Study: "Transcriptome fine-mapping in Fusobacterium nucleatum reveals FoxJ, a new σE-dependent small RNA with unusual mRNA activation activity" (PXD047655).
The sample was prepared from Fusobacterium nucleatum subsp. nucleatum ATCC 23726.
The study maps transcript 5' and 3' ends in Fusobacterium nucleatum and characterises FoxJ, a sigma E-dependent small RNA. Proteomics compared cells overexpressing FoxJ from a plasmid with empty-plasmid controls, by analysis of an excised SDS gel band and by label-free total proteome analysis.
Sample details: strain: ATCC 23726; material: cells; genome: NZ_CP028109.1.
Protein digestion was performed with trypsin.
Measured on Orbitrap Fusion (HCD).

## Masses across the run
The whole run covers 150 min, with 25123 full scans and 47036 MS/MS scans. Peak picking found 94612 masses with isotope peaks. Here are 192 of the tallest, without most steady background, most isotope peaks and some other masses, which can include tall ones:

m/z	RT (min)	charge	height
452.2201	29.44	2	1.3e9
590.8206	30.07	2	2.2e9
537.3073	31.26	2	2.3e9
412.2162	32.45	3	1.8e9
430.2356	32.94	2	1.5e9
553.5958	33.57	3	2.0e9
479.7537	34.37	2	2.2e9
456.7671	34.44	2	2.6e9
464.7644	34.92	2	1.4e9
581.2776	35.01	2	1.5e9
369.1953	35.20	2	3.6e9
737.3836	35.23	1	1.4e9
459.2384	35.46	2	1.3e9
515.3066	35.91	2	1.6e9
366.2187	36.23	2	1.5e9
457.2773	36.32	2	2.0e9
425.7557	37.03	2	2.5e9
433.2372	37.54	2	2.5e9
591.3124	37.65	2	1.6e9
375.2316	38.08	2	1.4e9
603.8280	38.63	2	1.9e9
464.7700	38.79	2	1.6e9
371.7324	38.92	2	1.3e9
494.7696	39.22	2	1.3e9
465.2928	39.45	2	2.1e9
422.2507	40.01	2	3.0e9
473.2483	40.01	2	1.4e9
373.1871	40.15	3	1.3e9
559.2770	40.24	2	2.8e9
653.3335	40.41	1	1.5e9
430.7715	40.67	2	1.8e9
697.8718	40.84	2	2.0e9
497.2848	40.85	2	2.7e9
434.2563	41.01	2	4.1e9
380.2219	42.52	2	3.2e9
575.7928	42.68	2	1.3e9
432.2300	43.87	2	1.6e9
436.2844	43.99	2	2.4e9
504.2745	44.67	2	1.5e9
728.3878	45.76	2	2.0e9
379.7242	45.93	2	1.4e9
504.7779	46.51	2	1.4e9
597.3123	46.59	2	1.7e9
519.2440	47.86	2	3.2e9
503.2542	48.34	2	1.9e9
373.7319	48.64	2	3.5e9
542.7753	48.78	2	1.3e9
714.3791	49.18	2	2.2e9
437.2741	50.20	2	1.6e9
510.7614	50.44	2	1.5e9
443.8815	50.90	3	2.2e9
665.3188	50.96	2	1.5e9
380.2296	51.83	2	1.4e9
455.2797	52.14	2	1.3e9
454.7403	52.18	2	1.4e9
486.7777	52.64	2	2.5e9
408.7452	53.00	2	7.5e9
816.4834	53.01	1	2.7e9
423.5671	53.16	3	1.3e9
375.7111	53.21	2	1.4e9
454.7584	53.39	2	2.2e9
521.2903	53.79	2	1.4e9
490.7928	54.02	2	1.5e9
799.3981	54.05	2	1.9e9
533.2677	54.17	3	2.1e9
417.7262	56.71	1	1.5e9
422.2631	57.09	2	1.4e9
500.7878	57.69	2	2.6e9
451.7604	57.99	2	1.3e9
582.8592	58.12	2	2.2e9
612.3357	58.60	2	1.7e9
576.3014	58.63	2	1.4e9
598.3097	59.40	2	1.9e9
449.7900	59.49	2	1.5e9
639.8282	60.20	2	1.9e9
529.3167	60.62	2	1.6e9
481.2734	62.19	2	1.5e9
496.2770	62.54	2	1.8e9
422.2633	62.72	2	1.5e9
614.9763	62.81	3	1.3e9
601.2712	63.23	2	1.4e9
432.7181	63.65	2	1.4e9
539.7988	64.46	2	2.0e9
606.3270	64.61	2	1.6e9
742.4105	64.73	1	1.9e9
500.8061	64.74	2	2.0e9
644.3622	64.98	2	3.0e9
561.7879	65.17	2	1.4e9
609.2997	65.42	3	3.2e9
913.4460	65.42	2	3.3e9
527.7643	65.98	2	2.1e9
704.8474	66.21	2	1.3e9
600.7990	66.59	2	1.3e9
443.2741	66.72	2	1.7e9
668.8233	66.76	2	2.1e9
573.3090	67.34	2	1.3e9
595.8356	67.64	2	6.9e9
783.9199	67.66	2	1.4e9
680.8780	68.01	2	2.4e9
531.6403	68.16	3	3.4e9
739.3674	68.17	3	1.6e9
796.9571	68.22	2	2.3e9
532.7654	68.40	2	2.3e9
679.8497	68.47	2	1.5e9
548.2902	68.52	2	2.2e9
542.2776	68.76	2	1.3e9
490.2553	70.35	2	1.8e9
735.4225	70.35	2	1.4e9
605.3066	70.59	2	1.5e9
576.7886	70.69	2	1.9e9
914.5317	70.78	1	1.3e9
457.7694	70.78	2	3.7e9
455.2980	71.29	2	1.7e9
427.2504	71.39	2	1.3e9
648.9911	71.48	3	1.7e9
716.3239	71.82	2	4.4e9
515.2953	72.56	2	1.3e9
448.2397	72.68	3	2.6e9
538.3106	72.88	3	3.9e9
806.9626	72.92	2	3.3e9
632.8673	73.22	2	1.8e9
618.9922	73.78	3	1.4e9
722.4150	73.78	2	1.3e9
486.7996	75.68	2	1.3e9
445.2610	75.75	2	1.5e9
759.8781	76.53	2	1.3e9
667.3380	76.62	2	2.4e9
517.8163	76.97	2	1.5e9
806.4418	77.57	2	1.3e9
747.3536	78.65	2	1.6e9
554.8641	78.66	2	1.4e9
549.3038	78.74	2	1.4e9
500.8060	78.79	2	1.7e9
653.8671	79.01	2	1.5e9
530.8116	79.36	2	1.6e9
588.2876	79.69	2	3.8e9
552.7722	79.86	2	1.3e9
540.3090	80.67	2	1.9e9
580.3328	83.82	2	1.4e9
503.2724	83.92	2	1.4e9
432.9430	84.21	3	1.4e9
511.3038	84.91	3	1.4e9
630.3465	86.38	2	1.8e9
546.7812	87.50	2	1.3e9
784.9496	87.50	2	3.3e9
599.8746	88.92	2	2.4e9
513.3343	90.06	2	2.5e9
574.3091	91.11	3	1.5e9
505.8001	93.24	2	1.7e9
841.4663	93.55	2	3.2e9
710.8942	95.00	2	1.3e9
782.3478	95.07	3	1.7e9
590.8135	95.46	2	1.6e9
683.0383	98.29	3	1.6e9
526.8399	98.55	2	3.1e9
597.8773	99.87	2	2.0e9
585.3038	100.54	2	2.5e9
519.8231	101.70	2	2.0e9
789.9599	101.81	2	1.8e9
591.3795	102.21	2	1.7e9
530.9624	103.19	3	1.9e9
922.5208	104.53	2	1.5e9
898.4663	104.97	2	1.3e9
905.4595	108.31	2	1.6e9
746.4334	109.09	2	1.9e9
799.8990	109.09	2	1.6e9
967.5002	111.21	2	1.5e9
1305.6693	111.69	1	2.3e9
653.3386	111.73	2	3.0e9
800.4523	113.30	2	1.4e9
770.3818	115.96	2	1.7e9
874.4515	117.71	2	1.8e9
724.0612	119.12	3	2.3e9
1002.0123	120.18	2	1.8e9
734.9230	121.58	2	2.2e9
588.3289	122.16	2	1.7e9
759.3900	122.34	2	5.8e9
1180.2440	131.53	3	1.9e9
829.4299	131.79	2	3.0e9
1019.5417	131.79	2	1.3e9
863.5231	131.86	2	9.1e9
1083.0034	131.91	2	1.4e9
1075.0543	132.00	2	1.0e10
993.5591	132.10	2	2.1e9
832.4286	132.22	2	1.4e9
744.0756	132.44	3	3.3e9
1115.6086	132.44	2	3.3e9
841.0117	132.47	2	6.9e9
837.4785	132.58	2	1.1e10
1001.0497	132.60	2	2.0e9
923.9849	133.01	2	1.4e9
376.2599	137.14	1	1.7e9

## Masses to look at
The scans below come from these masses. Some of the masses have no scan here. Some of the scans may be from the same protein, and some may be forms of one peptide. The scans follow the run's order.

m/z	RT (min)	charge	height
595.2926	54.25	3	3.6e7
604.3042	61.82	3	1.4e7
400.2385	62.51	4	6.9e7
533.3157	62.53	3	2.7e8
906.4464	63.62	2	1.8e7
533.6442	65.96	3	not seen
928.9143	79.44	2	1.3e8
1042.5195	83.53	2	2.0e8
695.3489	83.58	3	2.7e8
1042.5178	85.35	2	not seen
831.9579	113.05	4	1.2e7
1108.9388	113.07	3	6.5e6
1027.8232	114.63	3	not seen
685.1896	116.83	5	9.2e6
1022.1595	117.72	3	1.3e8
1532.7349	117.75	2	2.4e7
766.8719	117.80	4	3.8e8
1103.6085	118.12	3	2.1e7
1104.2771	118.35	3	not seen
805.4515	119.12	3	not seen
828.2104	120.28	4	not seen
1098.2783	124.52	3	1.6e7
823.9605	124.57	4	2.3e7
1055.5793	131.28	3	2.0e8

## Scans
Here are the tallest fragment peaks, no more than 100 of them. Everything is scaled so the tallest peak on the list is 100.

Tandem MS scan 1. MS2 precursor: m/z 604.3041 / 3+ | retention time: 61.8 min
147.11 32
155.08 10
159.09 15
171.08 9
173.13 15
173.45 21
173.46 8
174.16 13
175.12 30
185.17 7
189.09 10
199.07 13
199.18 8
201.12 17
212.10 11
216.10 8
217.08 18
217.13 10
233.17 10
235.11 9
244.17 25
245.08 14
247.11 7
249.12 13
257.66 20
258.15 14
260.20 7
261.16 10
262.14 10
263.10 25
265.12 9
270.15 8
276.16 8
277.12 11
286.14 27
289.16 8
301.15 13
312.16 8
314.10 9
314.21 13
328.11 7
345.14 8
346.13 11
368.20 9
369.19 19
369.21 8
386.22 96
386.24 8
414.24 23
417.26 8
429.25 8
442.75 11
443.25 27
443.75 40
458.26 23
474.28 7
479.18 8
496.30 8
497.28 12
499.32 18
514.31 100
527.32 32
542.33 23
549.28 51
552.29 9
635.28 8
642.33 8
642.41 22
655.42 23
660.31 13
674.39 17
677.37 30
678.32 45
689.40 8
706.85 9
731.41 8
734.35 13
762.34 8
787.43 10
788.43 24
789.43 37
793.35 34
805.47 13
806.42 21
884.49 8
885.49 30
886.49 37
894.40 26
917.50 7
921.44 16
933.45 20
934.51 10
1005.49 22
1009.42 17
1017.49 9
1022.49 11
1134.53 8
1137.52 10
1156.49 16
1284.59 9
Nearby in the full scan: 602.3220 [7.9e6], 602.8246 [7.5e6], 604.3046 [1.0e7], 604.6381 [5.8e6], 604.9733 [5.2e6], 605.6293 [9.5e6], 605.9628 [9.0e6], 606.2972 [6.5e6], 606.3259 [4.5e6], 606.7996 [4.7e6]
Peak identities: 147.11 y1 +K, 417.26 y3 +NR, 514.31 y4 +P, 257.66 y4++, 677.37 y5 +Y, 806.42 y6 +E, 921.44 y7 +D, 1022.49 y8 +T, 1137.52 y9 +D, 1284.59 y10 +F, 301.15 b3 +KGD, 414.24 b4 +I, 527.32 b5 +I, 674.39 b6 +F, 1005.49 b9 +DTD, 1134.53 b10 +E, 496.30 y4-H2O, 497.28 y4-NH3, 386.24 a4, 499.32 a5, 286.14 internal-GDI, 328.11 internal-TDE-H2O, 346.13 internal-TDE, 368.20 internal-PNR, 479.18 internal-FDTD
ID: KGDIIFDTDEYPNRK - near certain

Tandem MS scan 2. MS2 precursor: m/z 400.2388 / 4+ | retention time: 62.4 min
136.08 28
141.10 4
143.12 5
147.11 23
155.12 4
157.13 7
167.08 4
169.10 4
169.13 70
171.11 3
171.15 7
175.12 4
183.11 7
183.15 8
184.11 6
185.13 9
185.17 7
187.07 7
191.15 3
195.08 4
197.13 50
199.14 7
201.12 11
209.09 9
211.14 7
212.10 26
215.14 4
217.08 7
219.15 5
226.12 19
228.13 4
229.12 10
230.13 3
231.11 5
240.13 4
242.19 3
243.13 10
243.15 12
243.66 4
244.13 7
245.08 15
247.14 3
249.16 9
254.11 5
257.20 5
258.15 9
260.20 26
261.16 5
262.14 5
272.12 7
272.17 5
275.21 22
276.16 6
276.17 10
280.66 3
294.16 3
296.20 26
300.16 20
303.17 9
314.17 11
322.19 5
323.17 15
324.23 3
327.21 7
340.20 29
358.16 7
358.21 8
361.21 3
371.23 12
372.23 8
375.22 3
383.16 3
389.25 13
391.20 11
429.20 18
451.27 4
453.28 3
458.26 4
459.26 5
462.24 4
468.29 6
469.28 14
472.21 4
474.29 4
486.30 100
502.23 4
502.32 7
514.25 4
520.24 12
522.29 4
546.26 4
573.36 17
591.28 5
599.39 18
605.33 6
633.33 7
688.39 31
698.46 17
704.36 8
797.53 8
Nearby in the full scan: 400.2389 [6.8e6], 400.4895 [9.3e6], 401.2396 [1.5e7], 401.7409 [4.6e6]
Peak identities: 147.11 y1 +K, 275.21 y2 +K, 389.25 y3 +N, 486.30 y4 +P, 243.66 y4++, 599.39 y5 +I, 698.46 y6 +V, 797.53 y7 +V, 276.17 b2 +FK, 391.20 b3 +D, 520.24 b4 +E, 633.33 b5 +I, 704.36 b6 +A, 257.20 y2-H2O, 372.23 y3-NH3, 468.29 y4-H2O, 469.28 y4-NH3, 502.23 b4-H2O, 605.33 a5, 296.20 internal-PVV, 314.17 internal-EIA, 340.20 internal-PNK, 358.16 internal-DEI, 429.20 internal-DEIA, 453.28 internal-IPNK
ID: FKDEIAPVVIPNKK - near certain

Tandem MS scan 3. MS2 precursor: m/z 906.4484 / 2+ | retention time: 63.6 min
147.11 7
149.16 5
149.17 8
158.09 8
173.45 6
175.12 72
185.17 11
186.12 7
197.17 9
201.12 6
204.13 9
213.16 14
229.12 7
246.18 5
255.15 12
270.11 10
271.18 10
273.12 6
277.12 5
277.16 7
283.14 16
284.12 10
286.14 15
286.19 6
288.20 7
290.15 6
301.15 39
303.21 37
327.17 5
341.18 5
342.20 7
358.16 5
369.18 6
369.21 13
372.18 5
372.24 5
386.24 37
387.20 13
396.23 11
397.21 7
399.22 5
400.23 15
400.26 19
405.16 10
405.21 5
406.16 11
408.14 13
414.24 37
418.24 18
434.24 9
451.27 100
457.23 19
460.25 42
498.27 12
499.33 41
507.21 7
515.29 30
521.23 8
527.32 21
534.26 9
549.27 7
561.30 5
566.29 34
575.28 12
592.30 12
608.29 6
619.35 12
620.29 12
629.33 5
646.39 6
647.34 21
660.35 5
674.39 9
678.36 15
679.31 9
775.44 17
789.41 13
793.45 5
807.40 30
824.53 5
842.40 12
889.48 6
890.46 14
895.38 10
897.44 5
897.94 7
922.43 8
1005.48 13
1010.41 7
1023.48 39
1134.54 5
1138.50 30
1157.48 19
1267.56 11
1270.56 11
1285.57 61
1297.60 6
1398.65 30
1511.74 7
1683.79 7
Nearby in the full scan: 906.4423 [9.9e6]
Relative to scan 1, this peptide measures about 0.99 Da heavier. Recurring here: that scan's b3, b4, b5, b6, b10 and y1. Shifted by that mass: scan 1's y3 to 418.24, y4 to 515.29, y5 to 678.36, y6 to 807.40, y7 to 922.43.
Peak identities: 147.11 y1 +K, 303.21 y2 +R, 418.24 y3 +N[+0.9840], 515.29 y4 +P, 678.36 y5 +Y, 807.40 y6 +E, 922.43 y7 +D, 1023.48 y8 +T, 1138.50 y9 +D, 1285.57 y10 +F, 1398.65 y11 +I, 1511.74 y12 +I, 1683.79 y14 +GD, 842.40 y14++, 186.12 b2 +KG, 301.15 b3 +D, 414.24 b4 +I, 527.32 b5 +I, 674.39 b6 +F, 890.46 b8 +DT, 1134.54 b10 +DE, 1297.60 b11 +Y, 286.19 y2-NH3, 400.23 y3-H2O, 498.27 y4-NH3, 1267.56 y10-H2O, 283.14 b3-H2O, 284.12 b3-NH3, 396.23 b4-H2O, 397.21 b4-NH3, 386.24 a4, 499.33 a5, 646.39 a6, 897.44 precursor-H2O++, 286.14 internal-GDI, 342.20 internal-DII, 399.22 internal-GDII, 408.14 internal-DEY, 897.94 precursor-H2O++ 13C
ID: KGDIIFDTDEYPN[+0.9840]RK - near certain

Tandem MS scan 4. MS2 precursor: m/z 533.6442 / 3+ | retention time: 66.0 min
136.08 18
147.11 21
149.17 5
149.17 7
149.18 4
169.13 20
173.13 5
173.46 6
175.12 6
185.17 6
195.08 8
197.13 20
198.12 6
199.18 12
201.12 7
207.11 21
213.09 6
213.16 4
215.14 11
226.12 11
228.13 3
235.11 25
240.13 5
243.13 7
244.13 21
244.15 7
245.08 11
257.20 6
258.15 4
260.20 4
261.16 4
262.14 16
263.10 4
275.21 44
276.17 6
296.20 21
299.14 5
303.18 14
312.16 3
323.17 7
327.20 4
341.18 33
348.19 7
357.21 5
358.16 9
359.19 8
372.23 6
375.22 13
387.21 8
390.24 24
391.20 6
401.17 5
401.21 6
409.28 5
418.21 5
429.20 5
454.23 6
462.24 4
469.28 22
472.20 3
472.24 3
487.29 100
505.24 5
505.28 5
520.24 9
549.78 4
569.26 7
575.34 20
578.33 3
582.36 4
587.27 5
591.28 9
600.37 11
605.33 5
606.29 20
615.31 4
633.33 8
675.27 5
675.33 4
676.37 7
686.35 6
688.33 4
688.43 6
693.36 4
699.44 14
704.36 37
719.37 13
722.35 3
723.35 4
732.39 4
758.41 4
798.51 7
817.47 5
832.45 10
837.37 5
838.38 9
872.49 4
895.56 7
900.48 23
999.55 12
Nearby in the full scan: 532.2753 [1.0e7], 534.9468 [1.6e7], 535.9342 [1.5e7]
Against scan 2, this peptide measures about 0.98 Da heavier. Recurring here: scan 2's b2, b3, b4, b5, b6, y1 and y2. Shifted by that mass, divided by the ion's charge: scan 2's y3 to 390.24, y4 to 487.29, y4++ to 244.15, y5 to 600.37, y6 to 699.44.
Peak identities: 147.11 y1 +K, 275.21 y2 +K, 390.24 y3 +N[+0.9840], 487.29 y4 +P, 244.15 y4++, 600.37 y5 +I, 699.44 y6 +V, 798.51 y7 +V, 895.56 y8 +P, 276.17 b2 +FK, 391.20 b3 +D, 520.24 b4 +E, 633.33 b5 +I, 704.36 b6 +A, 401.21 b7++ +P, 900.48 b8 +V, 999.55 b9 +V, 257.20 y2-H2O, 372.23 y3-H2O, 469.28 y4-H2O, 615.31 b5-H2O, 686.35 b6-H2O, 605.33 a5, 676.37 a6, 872.49 a8, 296.20 internal-PVV, 341.18 internal-PN[+0.9840]K, 358.16 internal-DEI, 409.28 internal-PVVI, 429.20 internal-DEIA
ID: FKDEIAPVVIPN[+0.9840]KK - very likely

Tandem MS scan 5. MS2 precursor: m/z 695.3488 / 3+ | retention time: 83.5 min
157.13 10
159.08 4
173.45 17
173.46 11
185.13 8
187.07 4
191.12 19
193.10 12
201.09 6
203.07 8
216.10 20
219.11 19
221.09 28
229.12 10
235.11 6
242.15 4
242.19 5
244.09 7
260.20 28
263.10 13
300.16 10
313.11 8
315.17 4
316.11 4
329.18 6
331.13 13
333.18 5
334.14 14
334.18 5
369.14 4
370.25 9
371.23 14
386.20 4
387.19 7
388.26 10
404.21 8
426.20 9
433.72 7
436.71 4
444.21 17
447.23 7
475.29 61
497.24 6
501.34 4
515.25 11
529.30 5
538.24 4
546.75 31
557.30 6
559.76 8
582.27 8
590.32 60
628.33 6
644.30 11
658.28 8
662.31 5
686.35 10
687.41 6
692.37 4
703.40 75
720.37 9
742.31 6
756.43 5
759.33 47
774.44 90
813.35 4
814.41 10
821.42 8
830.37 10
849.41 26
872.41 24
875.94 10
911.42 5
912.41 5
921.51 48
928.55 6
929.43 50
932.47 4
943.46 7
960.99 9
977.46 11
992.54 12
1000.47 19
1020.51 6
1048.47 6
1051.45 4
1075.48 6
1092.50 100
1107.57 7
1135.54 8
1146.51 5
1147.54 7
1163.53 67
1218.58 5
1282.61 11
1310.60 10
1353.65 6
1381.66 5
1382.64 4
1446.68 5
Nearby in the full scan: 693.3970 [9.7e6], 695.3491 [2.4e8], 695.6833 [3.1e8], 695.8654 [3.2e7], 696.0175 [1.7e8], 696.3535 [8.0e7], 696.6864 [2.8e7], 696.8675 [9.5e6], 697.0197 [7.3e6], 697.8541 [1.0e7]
Peak identities: 260.20 y2 +LK, 388.26 y3 +Q, 475.29 y4 +S, 590.32 y5 +D, 703.40 y6 +L, 774.44 y7 +A, 921.51 y8 +F, 992.54 y9 +A, 1107.57 y10 +D, 875.94 y15++, 932.47 y16++ +I, 960.99 y17++ +G, 221.09 b2 +YG, 334.18 b3 +I, 720.37 b6 +TRE, 849.41 b7 +E, 977.46 b8 +Q, 1092.50 b9 +D, 546.75 b9++, 1163.53 b10 +A, 582.27 b10++, 1310.60 b11 +F, 242.19 y2-H2O, 370.25 y3-H2O, 371.23 y3-NH3, 756.43 y7-H2O, 1075.48 b9-NH3, 538.24 b9-NH3++, 1146.51 b10-NH3, 193.10 a2, 692.37 a6, 821.42 a7, 1135.54 a10, 1282.61 a11, 157.13 internal-AL-CO, 159.08 internal-DA-CO, 185.13 internal-AL, 187.07 internal-DA, 191.12 internal-AF-CO, 203.07 internal-DS, 216.10 internal-SQ, 219.11 internal-AF, 229.12 internal-LD, 242.15 internal-QL, 244.09 internal-QD, 300.16 internal-ALD, 313.11 internal-DSQ-H2O, 329.18 internal-SQL, 331.13 internal-DSQ, 387.19 internal-ALDS, 444.21 internal-LDSQ, 447.23 internal-FALD
ID: YGITREEQDAFALDSQLK - near certain
Another precursor seems to contribute: FDAELQADAALVK, 2+, precursor 695.87. Ions: 263.10 b2, 334.14 b3, 501.34 y5, 687.41 y7, 928.55 y9

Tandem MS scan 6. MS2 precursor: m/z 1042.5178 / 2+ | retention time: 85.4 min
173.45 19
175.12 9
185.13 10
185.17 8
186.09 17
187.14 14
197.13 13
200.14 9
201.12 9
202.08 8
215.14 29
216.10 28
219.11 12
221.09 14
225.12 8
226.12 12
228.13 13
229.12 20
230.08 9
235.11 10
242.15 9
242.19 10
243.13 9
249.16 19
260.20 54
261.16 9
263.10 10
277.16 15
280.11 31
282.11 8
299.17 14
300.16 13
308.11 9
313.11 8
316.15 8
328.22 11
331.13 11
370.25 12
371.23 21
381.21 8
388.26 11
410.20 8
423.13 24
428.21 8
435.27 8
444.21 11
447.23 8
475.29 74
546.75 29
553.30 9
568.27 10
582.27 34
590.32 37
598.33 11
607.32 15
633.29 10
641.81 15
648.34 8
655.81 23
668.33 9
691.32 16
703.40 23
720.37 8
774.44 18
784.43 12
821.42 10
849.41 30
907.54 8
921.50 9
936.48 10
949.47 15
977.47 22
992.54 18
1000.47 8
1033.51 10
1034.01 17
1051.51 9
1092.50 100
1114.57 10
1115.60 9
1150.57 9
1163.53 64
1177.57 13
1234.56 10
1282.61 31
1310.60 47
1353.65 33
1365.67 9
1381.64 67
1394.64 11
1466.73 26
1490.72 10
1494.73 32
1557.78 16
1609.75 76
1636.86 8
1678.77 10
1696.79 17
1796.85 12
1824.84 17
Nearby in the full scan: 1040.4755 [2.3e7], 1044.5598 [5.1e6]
The same neutral mass as scan 5, at another charge, but 2 min later. Shared peaks include scan 5's y2, y3, y4, y5, y6, y7, y8 and y9.
Peak identities: 260.20 y2 +LK, 388.26 y3 +Q, 475.29 y4 +S, 590.32 y5 +D, 703.40 y6 +L, 774.44 y7 +A, 921.50 y8 +F, 992.54 y9 +A, 221.09 b2 +YG, 720.37 b6, 849.41 b7 +E, 977.47 b8 +Q, 1092.50 b9 +D, 546.75 b9++, 1163.53 b10 +A, 582.27 b10++, 1310.60 b11 +F, 655.81 b11++, 1381.64 b12 +A, 691.32 b12++, 1494.73 b13 +L, 1609.75 b14 +D, 1696.79 b15 +S, 1824.84 b16 +Q, 242.19 y2-H2O, 370.25 y3-H2O, 371.23 y3-NH3, 1678.77 b15-H2O, 821.42 a7, 949.47 a8, 1282.61 a11, 1353.65 a12, 1466.73 a13, 1796.85 a16, 1033.51 precursor-H2O++, 1034.01 precursor-NH3++, 185.13 internal-AL, 187.14 internal-IT-CO, 197.13 internal-IT-H2O, 201.12 internal-LD-CO, 215.14 internal-IT, 216.10 internal-SQ, 219.11 internal-AF, 229.12 internal-LD, 242.15 internal-QL, 300.16 internal-ALD, 313.11 internal-DSQ-H2O, 316.15 internal-LDS, 331.13 internal-DSQ, 444.21 internal-LDSQ, 447.23 internal-FALD
ID: YGITREEQDAFALDSQLK - near certain

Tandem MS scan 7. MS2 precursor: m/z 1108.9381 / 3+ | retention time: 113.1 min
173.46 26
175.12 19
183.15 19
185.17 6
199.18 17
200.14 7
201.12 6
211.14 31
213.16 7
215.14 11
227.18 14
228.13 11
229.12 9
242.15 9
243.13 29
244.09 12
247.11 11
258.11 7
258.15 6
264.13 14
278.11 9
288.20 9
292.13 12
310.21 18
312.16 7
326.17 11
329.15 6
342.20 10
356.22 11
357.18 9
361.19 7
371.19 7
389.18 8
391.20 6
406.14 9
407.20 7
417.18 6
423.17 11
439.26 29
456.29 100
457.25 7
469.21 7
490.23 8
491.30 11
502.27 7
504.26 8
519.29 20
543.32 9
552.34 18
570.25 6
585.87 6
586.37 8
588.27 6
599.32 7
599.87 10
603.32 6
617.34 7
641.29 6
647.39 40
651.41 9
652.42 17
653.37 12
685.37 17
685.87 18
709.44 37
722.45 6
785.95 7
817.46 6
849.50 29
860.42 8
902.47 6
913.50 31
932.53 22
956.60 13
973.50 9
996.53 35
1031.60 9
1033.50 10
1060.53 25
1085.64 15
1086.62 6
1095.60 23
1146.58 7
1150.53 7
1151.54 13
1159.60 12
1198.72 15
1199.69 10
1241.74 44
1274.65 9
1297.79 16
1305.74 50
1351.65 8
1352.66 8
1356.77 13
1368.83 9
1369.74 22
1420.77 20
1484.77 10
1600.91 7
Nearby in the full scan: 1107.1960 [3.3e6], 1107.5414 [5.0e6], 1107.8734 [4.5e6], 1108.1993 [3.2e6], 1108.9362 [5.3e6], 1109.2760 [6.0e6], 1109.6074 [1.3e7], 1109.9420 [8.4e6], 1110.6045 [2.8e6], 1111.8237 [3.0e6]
Peak identities: 175.12 y1 +R, 288.20 y2 +I, 456.29 y4 +PA, 652.42 y6 +PV, 709.44 y7 +G, 913.50 y9 +GM[+15.9949], 457.25 y9++, 1060.53 y10 +M[+15.9949], 1159.60 y11 +V, 1369.74 y13 +PL, 685.37 y13++, 1484.77 y14 +D, 519.29 b4, 647.39 b5 +K, 956.60 b8 +PLV, 1085.64 b9 +E, 543.32 b9++, 1198.72 b10 +I, 599.87 b10++, 1297.79 b11 +V, 1368.83 b12 +A, 849.50 y9-CH4SO, 996.53 y10-CH4SO, 1095.60 y11-CH4SO, 1305.74 y13-CH4SO, 653.37 y13-CH4SO++, 1420.77 y14-CH4SO, 389.18 b3-NH3, 502.27 b4-NH3, 491.30 a4, 310.21 internal-PLV, 312.16 internal-VDP, 326.17 internal-DPL, 329.15 internal-GGVD, 342.20 internal-LVE, 391.20 internal-YNL, 439.26 internal-PLVE, 552.34 internal-PLVEI, 651.41 internal-PLVEIV, 685.87 y13++ 13C
ID: KYNLKPLVEIVATGTGGVDPLVM[+15.9949]GM[+15.9949]GPVPAIR - near certain

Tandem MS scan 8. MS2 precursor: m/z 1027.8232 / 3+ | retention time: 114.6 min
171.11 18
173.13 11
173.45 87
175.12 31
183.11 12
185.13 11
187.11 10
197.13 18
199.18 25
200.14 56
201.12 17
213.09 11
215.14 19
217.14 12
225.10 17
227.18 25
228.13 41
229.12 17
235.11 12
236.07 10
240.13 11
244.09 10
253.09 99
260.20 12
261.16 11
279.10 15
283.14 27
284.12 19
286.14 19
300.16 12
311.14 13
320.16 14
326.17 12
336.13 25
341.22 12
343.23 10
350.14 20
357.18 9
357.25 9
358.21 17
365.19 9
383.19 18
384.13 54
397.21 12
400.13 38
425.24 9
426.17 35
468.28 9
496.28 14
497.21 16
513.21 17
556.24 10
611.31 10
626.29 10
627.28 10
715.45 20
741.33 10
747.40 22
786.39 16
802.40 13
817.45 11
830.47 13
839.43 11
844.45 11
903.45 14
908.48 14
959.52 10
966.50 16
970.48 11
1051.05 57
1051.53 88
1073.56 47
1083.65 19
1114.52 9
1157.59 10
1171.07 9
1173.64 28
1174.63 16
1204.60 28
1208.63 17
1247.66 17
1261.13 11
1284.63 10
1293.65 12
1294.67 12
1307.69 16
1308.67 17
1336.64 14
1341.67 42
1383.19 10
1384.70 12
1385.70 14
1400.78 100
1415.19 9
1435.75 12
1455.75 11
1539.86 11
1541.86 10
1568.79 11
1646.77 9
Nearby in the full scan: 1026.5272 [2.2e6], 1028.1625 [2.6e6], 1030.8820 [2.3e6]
Peak identities: 175.12 y1 +R, 802.40 y7, 903.45 y8 +T, 1073.56 y10 +GI, 1204.60 y11 +M, 1341.67 y12 +H, 1568.79 y14 +NI, 970.48 y17++ +AYH, 1284.63 y23++, 253.09 b2 +DH, 400.13 b3 +M[+15.9949], 513.21 b4 +I, 626.29 b5 +L, 741.33 b6 +D, 336.13 b3-CH4SO, 225.10 a2, 300.16 internal-LDA, 350.14 internal-DAY, 357.18 internal-ENI, 365.19 internal-HNI
ID: DHM[+15.9949]ILDALTDAYHNIHMGITAENIAER picked at isotope +1 - very likely

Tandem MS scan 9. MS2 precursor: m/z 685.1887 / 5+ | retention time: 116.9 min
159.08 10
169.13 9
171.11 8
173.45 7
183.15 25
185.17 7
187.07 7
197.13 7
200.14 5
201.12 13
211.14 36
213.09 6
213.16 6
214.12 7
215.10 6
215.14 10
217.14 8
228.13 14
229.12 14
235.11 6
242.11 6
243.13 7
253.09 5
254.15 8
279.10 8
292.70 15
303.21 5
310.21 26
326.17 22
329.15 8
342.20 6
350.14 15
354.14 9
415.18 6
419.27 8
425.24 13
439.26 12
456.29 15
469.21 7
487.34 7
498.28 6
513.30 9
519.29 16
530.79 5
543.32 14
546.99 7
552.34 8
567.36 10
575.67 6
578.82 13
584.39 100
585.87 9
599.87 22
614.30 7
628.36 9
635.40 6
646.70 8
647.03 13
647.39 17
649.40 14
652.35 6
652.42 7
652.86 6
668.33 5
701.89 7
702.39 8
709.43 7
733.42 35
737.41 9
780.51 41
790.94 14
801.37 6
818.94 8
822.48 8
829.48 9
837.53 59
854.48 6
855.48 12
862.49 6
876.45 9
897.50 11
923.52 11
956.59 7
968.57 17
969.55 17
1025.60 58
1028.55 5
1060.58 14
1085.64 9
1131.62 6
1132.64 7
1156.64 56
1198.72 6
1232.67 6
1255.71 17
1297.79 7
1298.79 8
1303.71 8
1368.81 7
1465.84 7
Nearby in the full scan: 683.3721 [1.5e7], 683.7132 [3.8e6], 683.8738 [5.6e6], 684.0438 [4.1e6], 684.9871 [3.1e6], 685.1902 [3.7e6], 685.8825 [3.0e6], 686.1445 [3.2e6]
Peak identities: 303.21 y2 +RK, 487.34 y4 +AI, 584.39 y5 +P, 292.70 y5++, 780.51 y7 +PV, 837.53 y8 +G, 419.27 y8++, 968.57 y9 +M, 1025.60 y10 +G, 513.30 y10++, 1156.64 y11 +M, 578.82 y11++, 1255.71 y12 +V, 628.36 y12++, 1465.84 y14 +PL, 733.42 y14++, 790.94 y15++ +D, 897.50 y18++ +GGV, 855.48 y26+++, 519.29 b4, 647.39 b5 +K, 956.59 b8 +PLV, 1085.64 b9 +E, 543.32 b9++, 1198.72 b10 +I, 599.87 b10++, 1297.79 b11 +V, 649.40 b11++, 200.14 y3-NH3++, 567.36 y5-NH3, 862.49 b17-H2O++, 159.08 internal-TG, 169.13 internal-PV-CO, 171.11 internal-VA, 183.15 internal-PL-CO, 185.17 internal-LV-CO, 197.13 internal-PV, 201.12 internal-VE-CO, 211.14 internal-PL, 213.09 internal-DP, 213.16 internal-LV, 214.12 internal-GGV, 215.10 internal-VD, 215.14 internal-EI-CO, 228.13 internal-NL, 229.12 internal-VE, 243.13 internal-EI, 254.15 internal-GPV, 310.21 internal-PLV, 326.17 internal-DPL, 329.15 internal-GGVD, 342.20 internal-LVE, 425.24 internal-VDPL, 439.26 internal-PLVE, 498.28 internal-PLVMG, 552.34 internal-PLVEI, 1298.79 b11 13C
ID: KYNLKPLVEIVATGTGGVDPLVMGMGPVPAIRK picked at isotope +1 - near certain

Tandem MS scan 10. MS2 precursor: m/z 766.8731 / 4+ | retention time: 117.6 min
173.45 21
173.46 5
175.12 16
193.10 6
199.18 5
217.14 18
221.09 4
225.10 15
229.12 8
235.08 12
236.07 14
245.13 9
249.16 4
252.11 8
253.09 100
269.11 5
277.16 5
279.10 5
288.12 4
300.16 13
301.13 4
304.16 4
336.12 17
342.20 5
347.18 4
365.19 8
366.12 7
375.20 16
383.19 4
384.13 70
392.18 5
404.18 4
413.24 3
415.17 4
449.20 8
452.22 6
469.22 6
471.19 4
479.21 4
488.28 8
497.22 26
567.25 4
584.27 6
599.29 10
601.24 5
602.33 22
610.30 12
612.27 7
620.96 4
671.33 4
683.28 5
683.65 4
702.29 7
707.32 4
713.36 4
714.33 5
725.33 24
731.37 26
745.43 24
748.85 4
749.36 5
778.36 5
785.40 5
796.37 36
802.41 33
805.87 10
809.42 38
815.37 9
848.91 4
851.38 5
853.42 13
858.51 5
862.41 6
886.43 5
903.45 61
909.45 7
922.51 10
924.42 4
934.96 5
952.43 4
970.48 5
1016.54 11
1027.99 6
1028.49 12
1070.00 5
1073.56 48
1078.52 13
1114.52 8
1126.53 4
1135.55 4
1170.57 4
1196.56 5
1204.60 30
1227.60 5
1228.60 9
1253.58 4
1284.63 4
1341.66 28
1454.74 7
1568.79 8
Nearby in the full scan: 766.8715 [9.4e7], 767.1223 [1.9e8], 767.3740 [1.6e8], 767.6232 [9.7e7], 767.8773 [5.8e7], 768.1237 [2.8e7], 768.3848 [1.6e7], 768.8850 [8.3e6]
Peak identities: 175.12 y1 +R, 304.16 y2 +E, 375.20 y3 +A, 488.28 y4 +I, 602.33 y5 +N, 731.37 y6 +E, 802.41 y7 +A, 903.45 y8 +T, 1016.54 y9 +I, 1073.56 y10 +G, 1204.60 y11 +M, 1341.66 y12 +H, 671.33 y12++, 1454.74 y13 +I, 1568.79 y14 +N, 853.42 y15++ +H, 934.96 y16++ +Y, 970.48 y17++ +A, 1027.99 y18++ +D, 1078.52 y19++ +T, 1170.57 y21++ +AL, 1284.63 y23++ +LD, 253.09 b2 +DH, 384.13 b3 +M, 497.22 b4 +I, 610.30 b5 +L, 725.33 b6 +D, 796.37 b7 +A, 909.45 b8 +L, 1196.56 b11 +TDA, 748.85 b13++ +YH, 805.87 b14++ +N, 862.41 b15++ +I, 620.96 b16+++ +H, 683.65 b18+++ +MG, 713.36 y6-H2O, 886.43 y8-NH3, 1070.00 y19-NH3++, 1126.53 y20-NH3++, 235.08 b2-H2O, 366.12 b3-H2O, 479.21 b4-H2O, 707.32 b6-H2O, 778.36 b7-H2O, 225.10 a2, 469.22 a4, 217.14 internal-MI-CO, 229.12 internal-LD, 245.13 internal-MI, 252.11 internal-HN, 269.11 internal-HM, 288.12 internal-TDA, 300.16 internal-LDA, 301.13 internal-YH, 342.20 internal-ILD, 365.19 internal-HNI, 413.24 internal-ILDA, 415.17 internal-YHN, 749.36 b13++ 13C, 1028.49 y18++ 13C
ID: DHMILDALTDAYHNIHMGITAENIAER - near certain

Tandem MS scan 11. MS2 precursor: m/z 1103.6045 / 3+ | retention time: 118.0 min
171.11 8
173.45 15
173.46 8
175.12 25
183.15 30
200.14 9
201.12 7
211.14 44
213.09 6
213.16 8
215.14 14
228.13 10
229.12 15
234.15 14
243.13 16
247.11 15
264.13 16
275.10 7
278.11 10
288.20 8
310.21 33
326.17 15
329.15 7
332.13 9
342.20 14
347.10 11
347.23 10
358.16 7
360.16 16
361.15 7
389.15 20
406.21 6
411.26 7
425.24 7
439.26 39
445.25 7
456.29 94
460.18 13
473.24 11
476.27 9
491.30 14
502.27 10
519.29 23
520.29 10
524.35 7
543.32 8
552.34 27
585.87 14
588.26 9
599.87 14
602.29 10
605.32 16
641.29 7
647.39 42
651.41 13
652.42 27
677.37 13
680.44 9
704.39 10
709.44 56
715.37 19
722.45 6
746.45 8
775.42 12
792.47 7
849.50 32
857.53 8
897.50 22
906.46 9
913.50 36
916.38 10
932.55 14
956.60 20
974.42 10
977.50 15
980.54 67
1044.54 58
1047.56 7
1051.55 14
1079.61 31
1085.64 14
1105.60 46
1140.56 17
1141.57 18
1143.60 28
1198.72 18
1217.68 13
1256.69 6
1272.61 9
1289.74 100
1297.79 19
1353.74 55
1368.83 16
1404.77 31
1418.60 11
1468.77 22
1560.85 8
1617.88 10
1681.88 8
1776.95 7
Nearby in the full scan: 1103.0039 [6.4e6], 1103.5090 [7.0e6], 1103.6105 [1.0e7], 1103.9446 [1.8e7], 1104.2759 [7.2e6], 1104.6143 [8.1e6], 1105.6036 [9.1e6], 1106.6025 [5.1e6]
Against scan 7, the neutral mass is about 16.00 Da lighter. Shared peaks include scan 7's b11, b12, y1, y2, y4, y6, y7 and y9. Shifted by that mass, divided by the ion's charge: that scan's y10 to 1044.54, y11 to 1143.60, y13 to 1353.74, y13++ to 677.37, y14 to 1468.77.
Peak identities: 175.12 y1 +R, 288.20 y2 +I, 456.29 y4 +PA, 652.42 y6 +PV, 709.44 y7 +G, 913.50 y9 +GM[+15.9949], 1044.54 y10 +M, 1143.60 y11 +V, 1256.69 y12 +L, 1353.74 y13 +P, 677.37 y13++, 1468.77 y14 +D, 1681.88 y17 +GGV, 406.21 b3 +KYN, 519.29 b4 +L, 647.39 b5 +K, 857.53 b7 +PL, 956.60 b8 +V, 1085.64 b9 +E, 543.32 b9++, 1198.72 b10 +I, 599.87 b10++, 1297.79 b11 +V, 1368.83 b12 +A, 792.47 y8-CH4SO, 849.50 y9-CH4SO, 980.54 y10-CH4SO, 1079.61 y11-CH4SO, 1289.74 y13-CH4SO, 1404.77 y14-CH4SO, 775.42 y15-H2O++, 1560.85 y16-CH4SO, 1617.88 y17-CH4SO, 502.27 b4-NH3, 491.30 a4, 310.21 internal-PLV, 326.17 internal-DPL, 329.15 internal-GGVD, 342.20 internal-LVE, 425.24 internal-VDPL, 439.26 internal-PLVE, 552.34 internal-PLVEI, 651.41 internal-PLVEIV
ID: KYNLKPLVEIVATGTGGVDPLVMGM[+15.9949]GPVPAIR - likely / KYNLKPLVEIVATGTGGVDPLVM[+15.9949]GMGPVPAIR - long shot
The peaks do not settle the modification site.
Another precursor seems to contribute: QYGGAGGDNLMYAMAVEELSK, 2+, precursor 1102.50. Ions: 234.15 y2, 347.23 y3, 476.27 y4, 605.32 y5, 704.39 y6, 906.46 y8, 977.50 y9, 1140.56 y10

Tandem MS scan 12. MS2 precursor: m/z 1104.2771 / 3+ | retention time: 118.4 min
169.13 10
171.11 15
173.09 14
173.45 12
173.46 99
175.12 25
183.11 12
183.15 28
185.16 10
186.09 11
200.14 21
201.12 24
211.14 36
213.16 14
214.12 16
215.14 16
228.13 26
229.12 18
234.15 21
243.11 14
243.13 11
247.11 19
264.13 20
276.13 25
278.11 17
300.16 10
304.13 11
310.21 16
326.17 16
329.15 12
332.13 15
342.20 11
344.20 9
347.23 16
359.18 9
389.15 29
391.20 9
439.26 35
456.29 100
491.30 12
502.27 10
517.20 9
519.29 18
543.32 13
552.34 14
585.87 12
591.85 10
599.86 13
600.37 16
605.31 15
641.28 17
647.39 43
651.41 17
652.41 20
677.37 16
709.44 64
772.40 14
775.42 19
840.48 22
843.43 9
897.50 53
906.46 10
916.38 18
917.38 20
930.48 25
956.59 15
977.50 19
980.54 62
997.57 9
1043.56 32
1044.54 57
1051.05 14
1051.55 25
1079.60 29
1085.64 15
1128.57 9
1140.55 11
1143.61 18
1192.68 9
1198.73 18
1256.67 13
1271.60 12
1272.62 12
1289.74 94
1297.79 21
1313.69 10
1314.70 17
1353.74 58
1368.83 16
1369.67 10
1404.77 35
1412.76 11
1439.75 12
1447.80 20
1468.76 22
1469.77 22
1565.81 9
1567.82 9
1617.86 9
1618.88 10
Peak identities: 175.12 y1 +R, 456.29 y4 +PAI, 652.41 y6 +PV, 709.44 y7 +G, 840.48 y8 +M, 897.50 y9 +G, 1143.61 y11 +VM[+15.9949], 1353.74 y13 +PL, 677.37 y13++, 1468.76 y14 +D, 1567.82 y15 +V, 519.29 b4, 647.39 b5 +K, 956.59 b8 +PLV, 1085.64 b9 +E, 543.32 b9++, 1198.73 b10 +I, 599.86 b10++, 1297.79 b11 +V, 1368.83 b12 +A, 980.54 y10-CH4SO, 1079.60 y11-CH4SO, 1192.68 y12-CH4SO, 1289.74 y13-CH4SO, 1404.77 y14-CH4SO, 775.42 y15-H2O++, 502.27 b4-NH3, 491.30 a4, 214.12 internal-GGV, 310.21 internal-PLV, 326.17 internal-DPL, 329.15 internal-GGVD, 342.20 internal-LVE, 391.20 internal-YNL, 552.34 internal-PLVEI, 651.41 internal-PLVEIV, 600.37 b10++ 13C, 1469.77 y14 13C
ID: KYNLKPLVEIVATGTGGVDPLVM[+15.9949]GMGPVPAIR picked at isotope +2 - near certain

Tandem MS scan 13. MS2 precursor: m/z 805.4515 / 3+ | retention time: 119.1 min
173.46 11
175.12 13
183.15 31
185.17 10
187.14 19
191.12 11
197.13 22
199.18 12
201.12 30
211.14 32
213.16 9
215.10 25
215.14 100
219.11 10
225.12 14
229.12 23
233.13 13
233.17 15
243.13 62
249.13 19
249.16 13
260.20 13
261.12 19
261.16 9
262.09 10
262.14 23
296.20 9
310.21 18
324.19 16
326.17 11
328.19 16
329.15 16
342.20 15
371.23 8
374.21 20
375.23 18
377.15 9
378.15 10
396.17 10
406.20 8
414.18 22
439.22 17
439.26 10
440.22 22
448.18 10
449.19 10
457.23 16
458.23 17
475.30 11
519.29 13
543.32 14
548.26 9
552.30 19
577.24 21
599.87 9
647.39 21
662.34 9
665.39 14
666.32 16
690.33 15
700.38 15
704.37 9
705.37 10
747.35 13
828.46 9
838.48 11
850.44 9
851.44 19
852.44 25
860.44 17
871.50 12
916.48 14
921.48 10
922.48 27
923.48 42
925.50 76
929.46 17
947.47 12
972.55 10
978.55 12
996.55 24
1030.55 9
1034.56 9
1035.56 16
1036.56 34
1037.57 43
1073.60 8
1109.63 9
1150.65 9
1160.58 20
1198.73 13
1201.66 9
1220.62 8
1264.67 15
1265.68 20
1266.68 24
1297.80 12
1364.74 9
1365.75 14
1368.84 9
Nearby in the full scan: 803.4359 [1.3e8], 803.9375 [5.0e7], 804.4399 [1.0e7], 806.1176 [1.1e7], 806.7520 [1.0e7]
Against scan 7, this peptide measures about 910.46 Da lighter. The peaks in common include that scan's b4, b5, b9++, b10, b10++, b11 and b12.
Peak identities: 249.13 y2 +VM, 519.29 b4, 647.39 b5 +K, 543.32 b9++, 1198.73 b10 +I, 599.87 b10++, 1297.80 b11 +V, 1368.84 b12 +A, 871.50 b17++, 978.55 b19++ +VD
ID: KYNLKPLVEIVATGTGGVDPLVM - very likely

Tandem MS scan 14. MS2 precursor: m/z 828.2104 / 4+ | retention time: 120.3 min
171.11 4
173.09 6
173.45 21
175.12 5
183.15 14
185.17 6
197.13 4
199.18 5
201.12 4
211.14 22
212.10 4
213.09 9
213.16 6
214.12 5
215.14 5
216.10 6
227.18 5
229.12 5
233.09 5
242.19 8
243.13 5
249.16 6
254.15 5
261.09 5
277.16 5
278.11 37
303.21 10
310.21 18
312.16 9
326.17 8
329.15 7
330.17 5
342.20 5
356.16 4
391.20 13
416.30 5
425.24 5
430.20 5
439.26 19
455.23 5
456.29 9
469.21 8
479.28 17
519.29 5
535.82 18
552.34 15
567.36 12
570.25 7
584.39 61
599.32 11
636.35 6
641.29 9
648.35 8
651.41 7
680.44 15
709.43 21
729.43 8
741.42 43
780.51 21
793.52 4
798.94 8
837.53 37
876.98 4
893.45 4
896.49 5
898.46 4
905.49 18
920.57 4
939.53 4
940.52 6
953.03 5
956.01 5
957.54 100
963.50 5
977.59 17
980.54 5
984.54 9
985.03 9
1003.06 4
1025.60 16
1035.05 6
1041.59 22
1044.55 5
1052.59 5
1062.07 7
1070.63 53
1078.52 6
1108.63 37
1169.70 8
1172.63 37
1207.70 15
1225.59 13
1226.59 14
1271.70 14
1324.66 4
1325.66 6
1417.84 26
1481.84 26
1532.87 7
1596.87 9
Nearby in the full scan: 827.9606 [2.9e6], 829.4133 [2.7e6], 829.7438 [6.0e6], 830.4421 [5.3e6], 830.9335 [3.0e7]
Peak identities: 303.21 y2 +RK, 416.30 y3 +I, 584.39 y5 +PA, 780.51 y7 +PV, 837.53 y8 +G, 1041.59 y10 +GM[+15.9949], 1172.63 y11 +M, 1271.70 y12 +V, 636.35 y12++, 1481.84 y14 +PL, 741.42 y14++, 1596.87 y15 +D, 798.94 y15++, 876.98 y17++ +GV, 905.49 y18++ +G, 956.01 y19++ +T, 1035.05 y21++ +TG, 278.11 b2 +YN, 391.20 b3 +L, 519.29 b4 +K, 729.43 b6 +PL, 957.54 b8 +VE, 479.28 b8++, 1070.63 b9 +I, 535.82 b9++, 1169.70 b10 +V, 920.57 y9-CH4SO, 977.59 y10-CH4SO, 1108.63 y11-CH4SO, 1207.70 y12-CH4SO, 1417.84 y14-CH4SO, 709.43 y14-CH4SO++, 1532.87 y15-CH4SO, 896.49 y18-H2O++, 1003.06 y21-CH4SO++, 1062.07 y22-NH3++, 261.09 b2-NH3, 599.32 b5-NH3, 939.53 b8-H2O, 940.52 b8-NH3, 171.11 internal-VA, 173.09 internal-AT, 183.15 internal-PL-CO, 185.17 internal-LV-CO, 197.13 internal-PV, 201.12 internal-VE-CO, 211.14 internal-PL, 213.09 internal-DP, 213.16 internal-LV, 214.12 internal-GGV, 215.14 internal-EI-CO, 216.10 internal-GTG, 229.12 internal-VE, 242.19 internal-LK, 243.13 internal-EI, 254.15 internal-GPV, 310.21 internal-PLV, 312.16 internal-VDP, 326.17 internal-DPL, 329.15 internal-GGVD, 342.20 internal-LVE, 425.24 internal-VDPL, 439.26 internal-PLVE, 552.34 internal-PLVEI, 651.41 internal-PLVEIV
ID: YNLKPLVEIVATGTGGVDPLVMGM[+15.9949]GPVPAIRK picked at isotope +1 - toss-up / YNLKPLVEIVATGTGGVDPLVM[+15.9949]GMGPVPAIRK picked at isotope +1 - long shot
The peaks do not settle the modification site.

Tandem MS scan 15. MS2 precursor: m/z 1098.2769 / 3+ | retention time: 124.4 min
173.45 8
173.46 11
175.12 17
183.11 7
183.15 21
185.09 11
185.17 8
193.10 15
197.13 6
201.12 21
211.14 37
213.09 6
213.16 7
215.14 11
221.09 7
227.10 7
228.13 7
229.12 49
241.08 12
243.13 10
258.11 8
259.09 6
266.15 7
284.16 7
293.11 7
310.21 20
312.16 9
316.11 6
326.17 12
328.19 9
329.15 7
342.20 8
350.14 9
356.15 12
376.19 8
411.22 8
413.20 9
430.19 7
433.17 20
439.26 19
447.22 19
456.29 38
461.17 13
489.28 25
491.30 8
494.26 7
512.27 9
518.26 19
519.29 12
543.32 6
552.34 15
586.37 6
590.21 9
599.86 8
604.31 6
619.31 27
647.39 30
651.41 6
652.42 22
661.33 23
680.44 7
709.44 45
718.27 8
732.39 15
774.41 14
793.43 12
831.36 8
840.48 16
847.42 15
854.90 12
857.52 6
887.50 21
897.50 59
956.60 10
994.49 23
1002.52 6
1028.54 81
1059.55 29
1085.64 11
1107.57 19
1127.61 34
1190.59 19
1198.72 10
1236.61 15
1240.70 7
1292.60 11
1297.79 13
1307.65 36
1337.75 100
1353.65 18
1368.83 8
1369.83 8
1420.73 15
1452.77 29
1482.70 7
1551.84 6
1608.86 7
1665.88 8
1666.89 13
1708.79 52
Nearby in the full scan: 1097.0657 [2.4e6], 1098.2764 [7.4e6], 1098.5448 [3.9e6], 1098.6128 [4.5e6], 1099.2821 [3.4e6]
Against scan 7, this peptide measures about 31.98 Da lighter. The peaks in common include scan 7's b10, b10++, b11, b12, y1, y4, y6 and y7. Shifted by that mass: scan 7's y10 to 1028.54, y11 to 1127.61, y13 to 1337.75, y14 to 1452.77.
Peak identities: 175.12 y1 +R, 456.29 y4 +PAI, 652.42 y6 +PV, 709.44 y7 +G, 840.48 y8 +M, 897.50 y9 +G, 1028.54 y10 +M, 1127.61 y11 +V, 1240.70 y12 +L, 1337.75 y13 +P, 1452.77 y14 +D, 1551.84 y15 +V, 1608.86 y16 +G, 1665.88 y17 +G, 519.29 b4, 647.39 b5 +K, 857.52 b7 +PL, 956.60 b8 +V, 1085.64 b9 +E, 543.32 b9++, 1198.72 b10 +I, 599.86 b10++, 1297.79 b11 +V, 1368.83 b12 +A, 491.30 a4, 310.21 internal-PLV, 312.16 internal-VDP, 326.17 internal-DPL, 329.15 internal-GGVD, 342.20 internal-LVE, 439.26 internal-PLVE, 552.34 internal-PLVEI, 651.41 internal-PLVEIV, 1369.83 b12 13C, 1666.89 y17 13C
ID: KYNLKPLVEIVATGTGGVDPLVMGMGPVPAIR - near certain

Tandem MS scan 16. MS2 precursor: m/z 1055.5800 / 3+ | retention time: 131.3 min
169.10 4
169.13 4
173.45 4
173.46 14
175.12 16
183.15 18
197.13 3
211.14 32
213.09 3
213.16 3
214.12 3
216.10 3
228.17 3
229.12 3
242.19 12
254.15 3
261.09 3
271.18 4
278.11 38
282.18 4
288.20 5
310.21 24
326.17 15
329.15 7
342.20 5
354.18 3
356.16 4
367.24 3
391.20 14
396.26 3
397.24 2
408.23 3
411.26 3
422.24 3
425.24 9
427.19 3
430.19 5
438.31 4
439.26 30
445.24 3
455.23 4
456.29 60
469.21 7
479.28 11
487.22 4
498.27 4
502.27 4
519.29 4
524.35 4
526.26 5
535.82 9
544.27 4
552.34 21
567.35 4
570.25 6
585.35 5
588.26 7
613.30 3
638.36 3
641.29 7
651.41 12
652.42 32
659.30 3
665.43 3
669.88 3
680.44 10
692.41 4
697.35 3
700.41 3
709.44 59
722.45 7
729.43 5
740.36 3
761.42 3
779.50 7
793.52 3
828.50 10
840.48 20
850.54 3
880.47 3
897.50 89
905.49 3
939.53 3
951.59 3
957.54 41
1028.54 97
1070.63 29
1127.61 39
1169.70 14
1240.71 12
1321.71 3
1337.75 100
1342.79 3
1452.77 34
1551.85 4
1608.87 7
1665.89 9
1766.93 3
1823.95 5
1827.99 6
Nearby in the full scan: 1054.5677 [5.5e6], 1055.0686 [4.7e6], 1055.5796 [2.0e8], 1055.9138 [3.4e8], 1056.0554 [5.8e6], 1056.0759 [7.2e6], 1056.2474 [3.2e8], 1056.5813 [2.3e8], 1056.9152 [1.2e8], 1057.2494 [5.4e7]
Compared with scan 15, the neutral mass is about 128.09 Da lighter. The peaks in common include that scan's y9, y10, y11, y13, y14, y15, y16 and y17. Shifted by that mass: scan 15's b4 to 391.20 (b3 here), b5 to 519.29 (b4 here), b7 to 729.43 (b6 here), b8 to 828.50 (b7 here), b9 to 957.54 (b8 here).
Peak identities: 175.12 y1 +R, 288.20 y2 +I, 456.29 y4 +PA, 652.42 y6 +PV, 709.44 y7 +G, 840.48 y8 +M, 897.50 y9 +G, 1028.54 y10 +M, 1127.61 y11 +V, 1337.75 y13 +PL, 1452.77 y14 +D, 1551.85 y15 +V, 1608.87 y16 +G, 1665.89 y17 +G, 1766.93 y18 +T, 1823.95 y19 +G, 278.11 b2 +YN, 391.20 b3 +L, 519.29 b4 +K, 729.43 b6 +PL, 828.50 b7 +V, 957.54 b8 +E, 479.28 b8++, 1070.63 b9 +I, 535.82 b9++, 1169.70 b10 +V, 585.35 b10++, 1827.99 b18, 271.18 y2-NH3, 692.41 y7-NH3, 880.47 y9-NH3, 261.09 b2-NH3, 502.27 b4-NH3, 939.53 b8-H2O, 905.49 b18-H2O++, 169.10 internal-PA, 169.13 internal-PV-CO, 183.15 internal-PL-CO, 197.13 internal-PV, 211.14 internal-PL, 213.09 internal-DP, 213.16 internal-LV, 214.12 internal-GGV, 216.10 internal-GTG, 229.12 internal-VE, 242.19 internal-LK, 254.15 internal-GPV, 282.18 internal-PAI, 310.21 internal-PLV, 326.17 internal-DPL, 329.15 internal-GGVD, 342.20 internal-LVE, 425.24 internal-VDPL, 438.31 internal-KPLV, 498.27 internal-PLVMG, 552.34 internal-PLVEI, 651.41 internal-PLVEIV
ID: YNLKPLVEIVATGTGGVDPLVMGMGPVPAIR - near certain

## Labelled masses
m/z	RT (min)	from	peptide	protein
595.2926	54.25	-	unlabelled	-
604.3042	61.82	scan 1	KGDIIFDTDEYPNRK	atoB
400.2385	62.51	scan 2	FKDEIAPVVIPNKK	atoB
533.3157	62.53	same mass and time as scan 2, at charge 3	FKDEIAPVVIPNKK	atoB
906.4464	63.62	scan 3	KGDIIFDTDEYPN[+0.9840]RK	atoB
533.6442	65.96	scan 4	FKDEIAPVVIPN[+0.9840]KK	atoB
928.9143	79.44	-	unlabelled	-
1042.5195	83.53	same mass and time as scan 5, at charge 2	YGITREEQDAFALDSQLK	atoB
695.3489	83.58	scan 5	YGITREEQDAFALDSQLK	atoB
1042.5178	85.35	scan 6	YGITREEQDAFALDSQLK	atoB
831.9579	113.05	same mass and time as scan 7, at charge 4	KYNLKPLVEIVATGTGGVDPLVM[+15.9949]GM[+15.9949]GPVPAIR	atoB
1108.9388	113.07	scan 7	KYNLKPLVEIVATGTGGVDPLVM[+15.9949]GM[+15.9949]GPVPAIR	atoB
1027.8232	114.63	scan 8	DHM[+15.9949]ILDALTDAYHNIHMGITAENIAER picked at isotope +1	atoB
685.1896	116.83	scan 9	KYNLKPLVEIVATGTGGVDPLVMGMGPVPAIRK picked at isotope +1	atoB
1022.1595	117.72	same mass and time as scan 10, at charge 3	DHMILDALTDAYHNIHMGITAENIAER	atoB
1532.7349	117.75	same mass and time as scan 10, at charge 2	DHMILDALTDAYHNIHMGITAENIAER	atoB
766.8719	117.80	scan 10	DHMILDALTDAYHNIHMGITAENIAER	atoB
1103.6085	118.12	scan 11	KYNLKPLVEIVATGTGGVDPLVMGM[+15.9949]GPVPAIR (site uncertain)	atoB
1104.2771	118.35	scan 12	KYNLKPLVEIVATGTGGVDPLVM[+15.9949]GMGPVPAIR picked at isotope +2	atoB
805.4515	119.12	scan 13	KYNLKPLVEIVATGTGGVDPLVM	atoB
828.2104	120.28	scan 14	YNLKPLVEIVATGTGGVDPLVMGM[+15.9949]GPVPAIRK picked at isotope +1 (site uncertain)	atoB
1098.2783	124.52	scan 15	KYNLKPLVEIVATGTGGVDPLVMGMGPVPAIR	atoB
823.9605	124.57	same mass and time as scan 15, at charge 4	KYNLKPLVEIVATGTGGVDPLVMGMGPVPAIR	atoB
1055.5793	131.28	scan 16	YNLKPLVEIVATGTGGVDPLVMGMGPVPAIR	atoB

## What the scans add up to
- Scans 1, 2, 3, 4, 5, 6, 7, 8, 9, 10, 11, 12, 13, 14, 15 and 16: 9 peptides of Acetyl-CoA C-acetyltransferase (atoB, D5RE94). These scans cover residues 142-186, 196-223 and 267-299 of its 402 residues.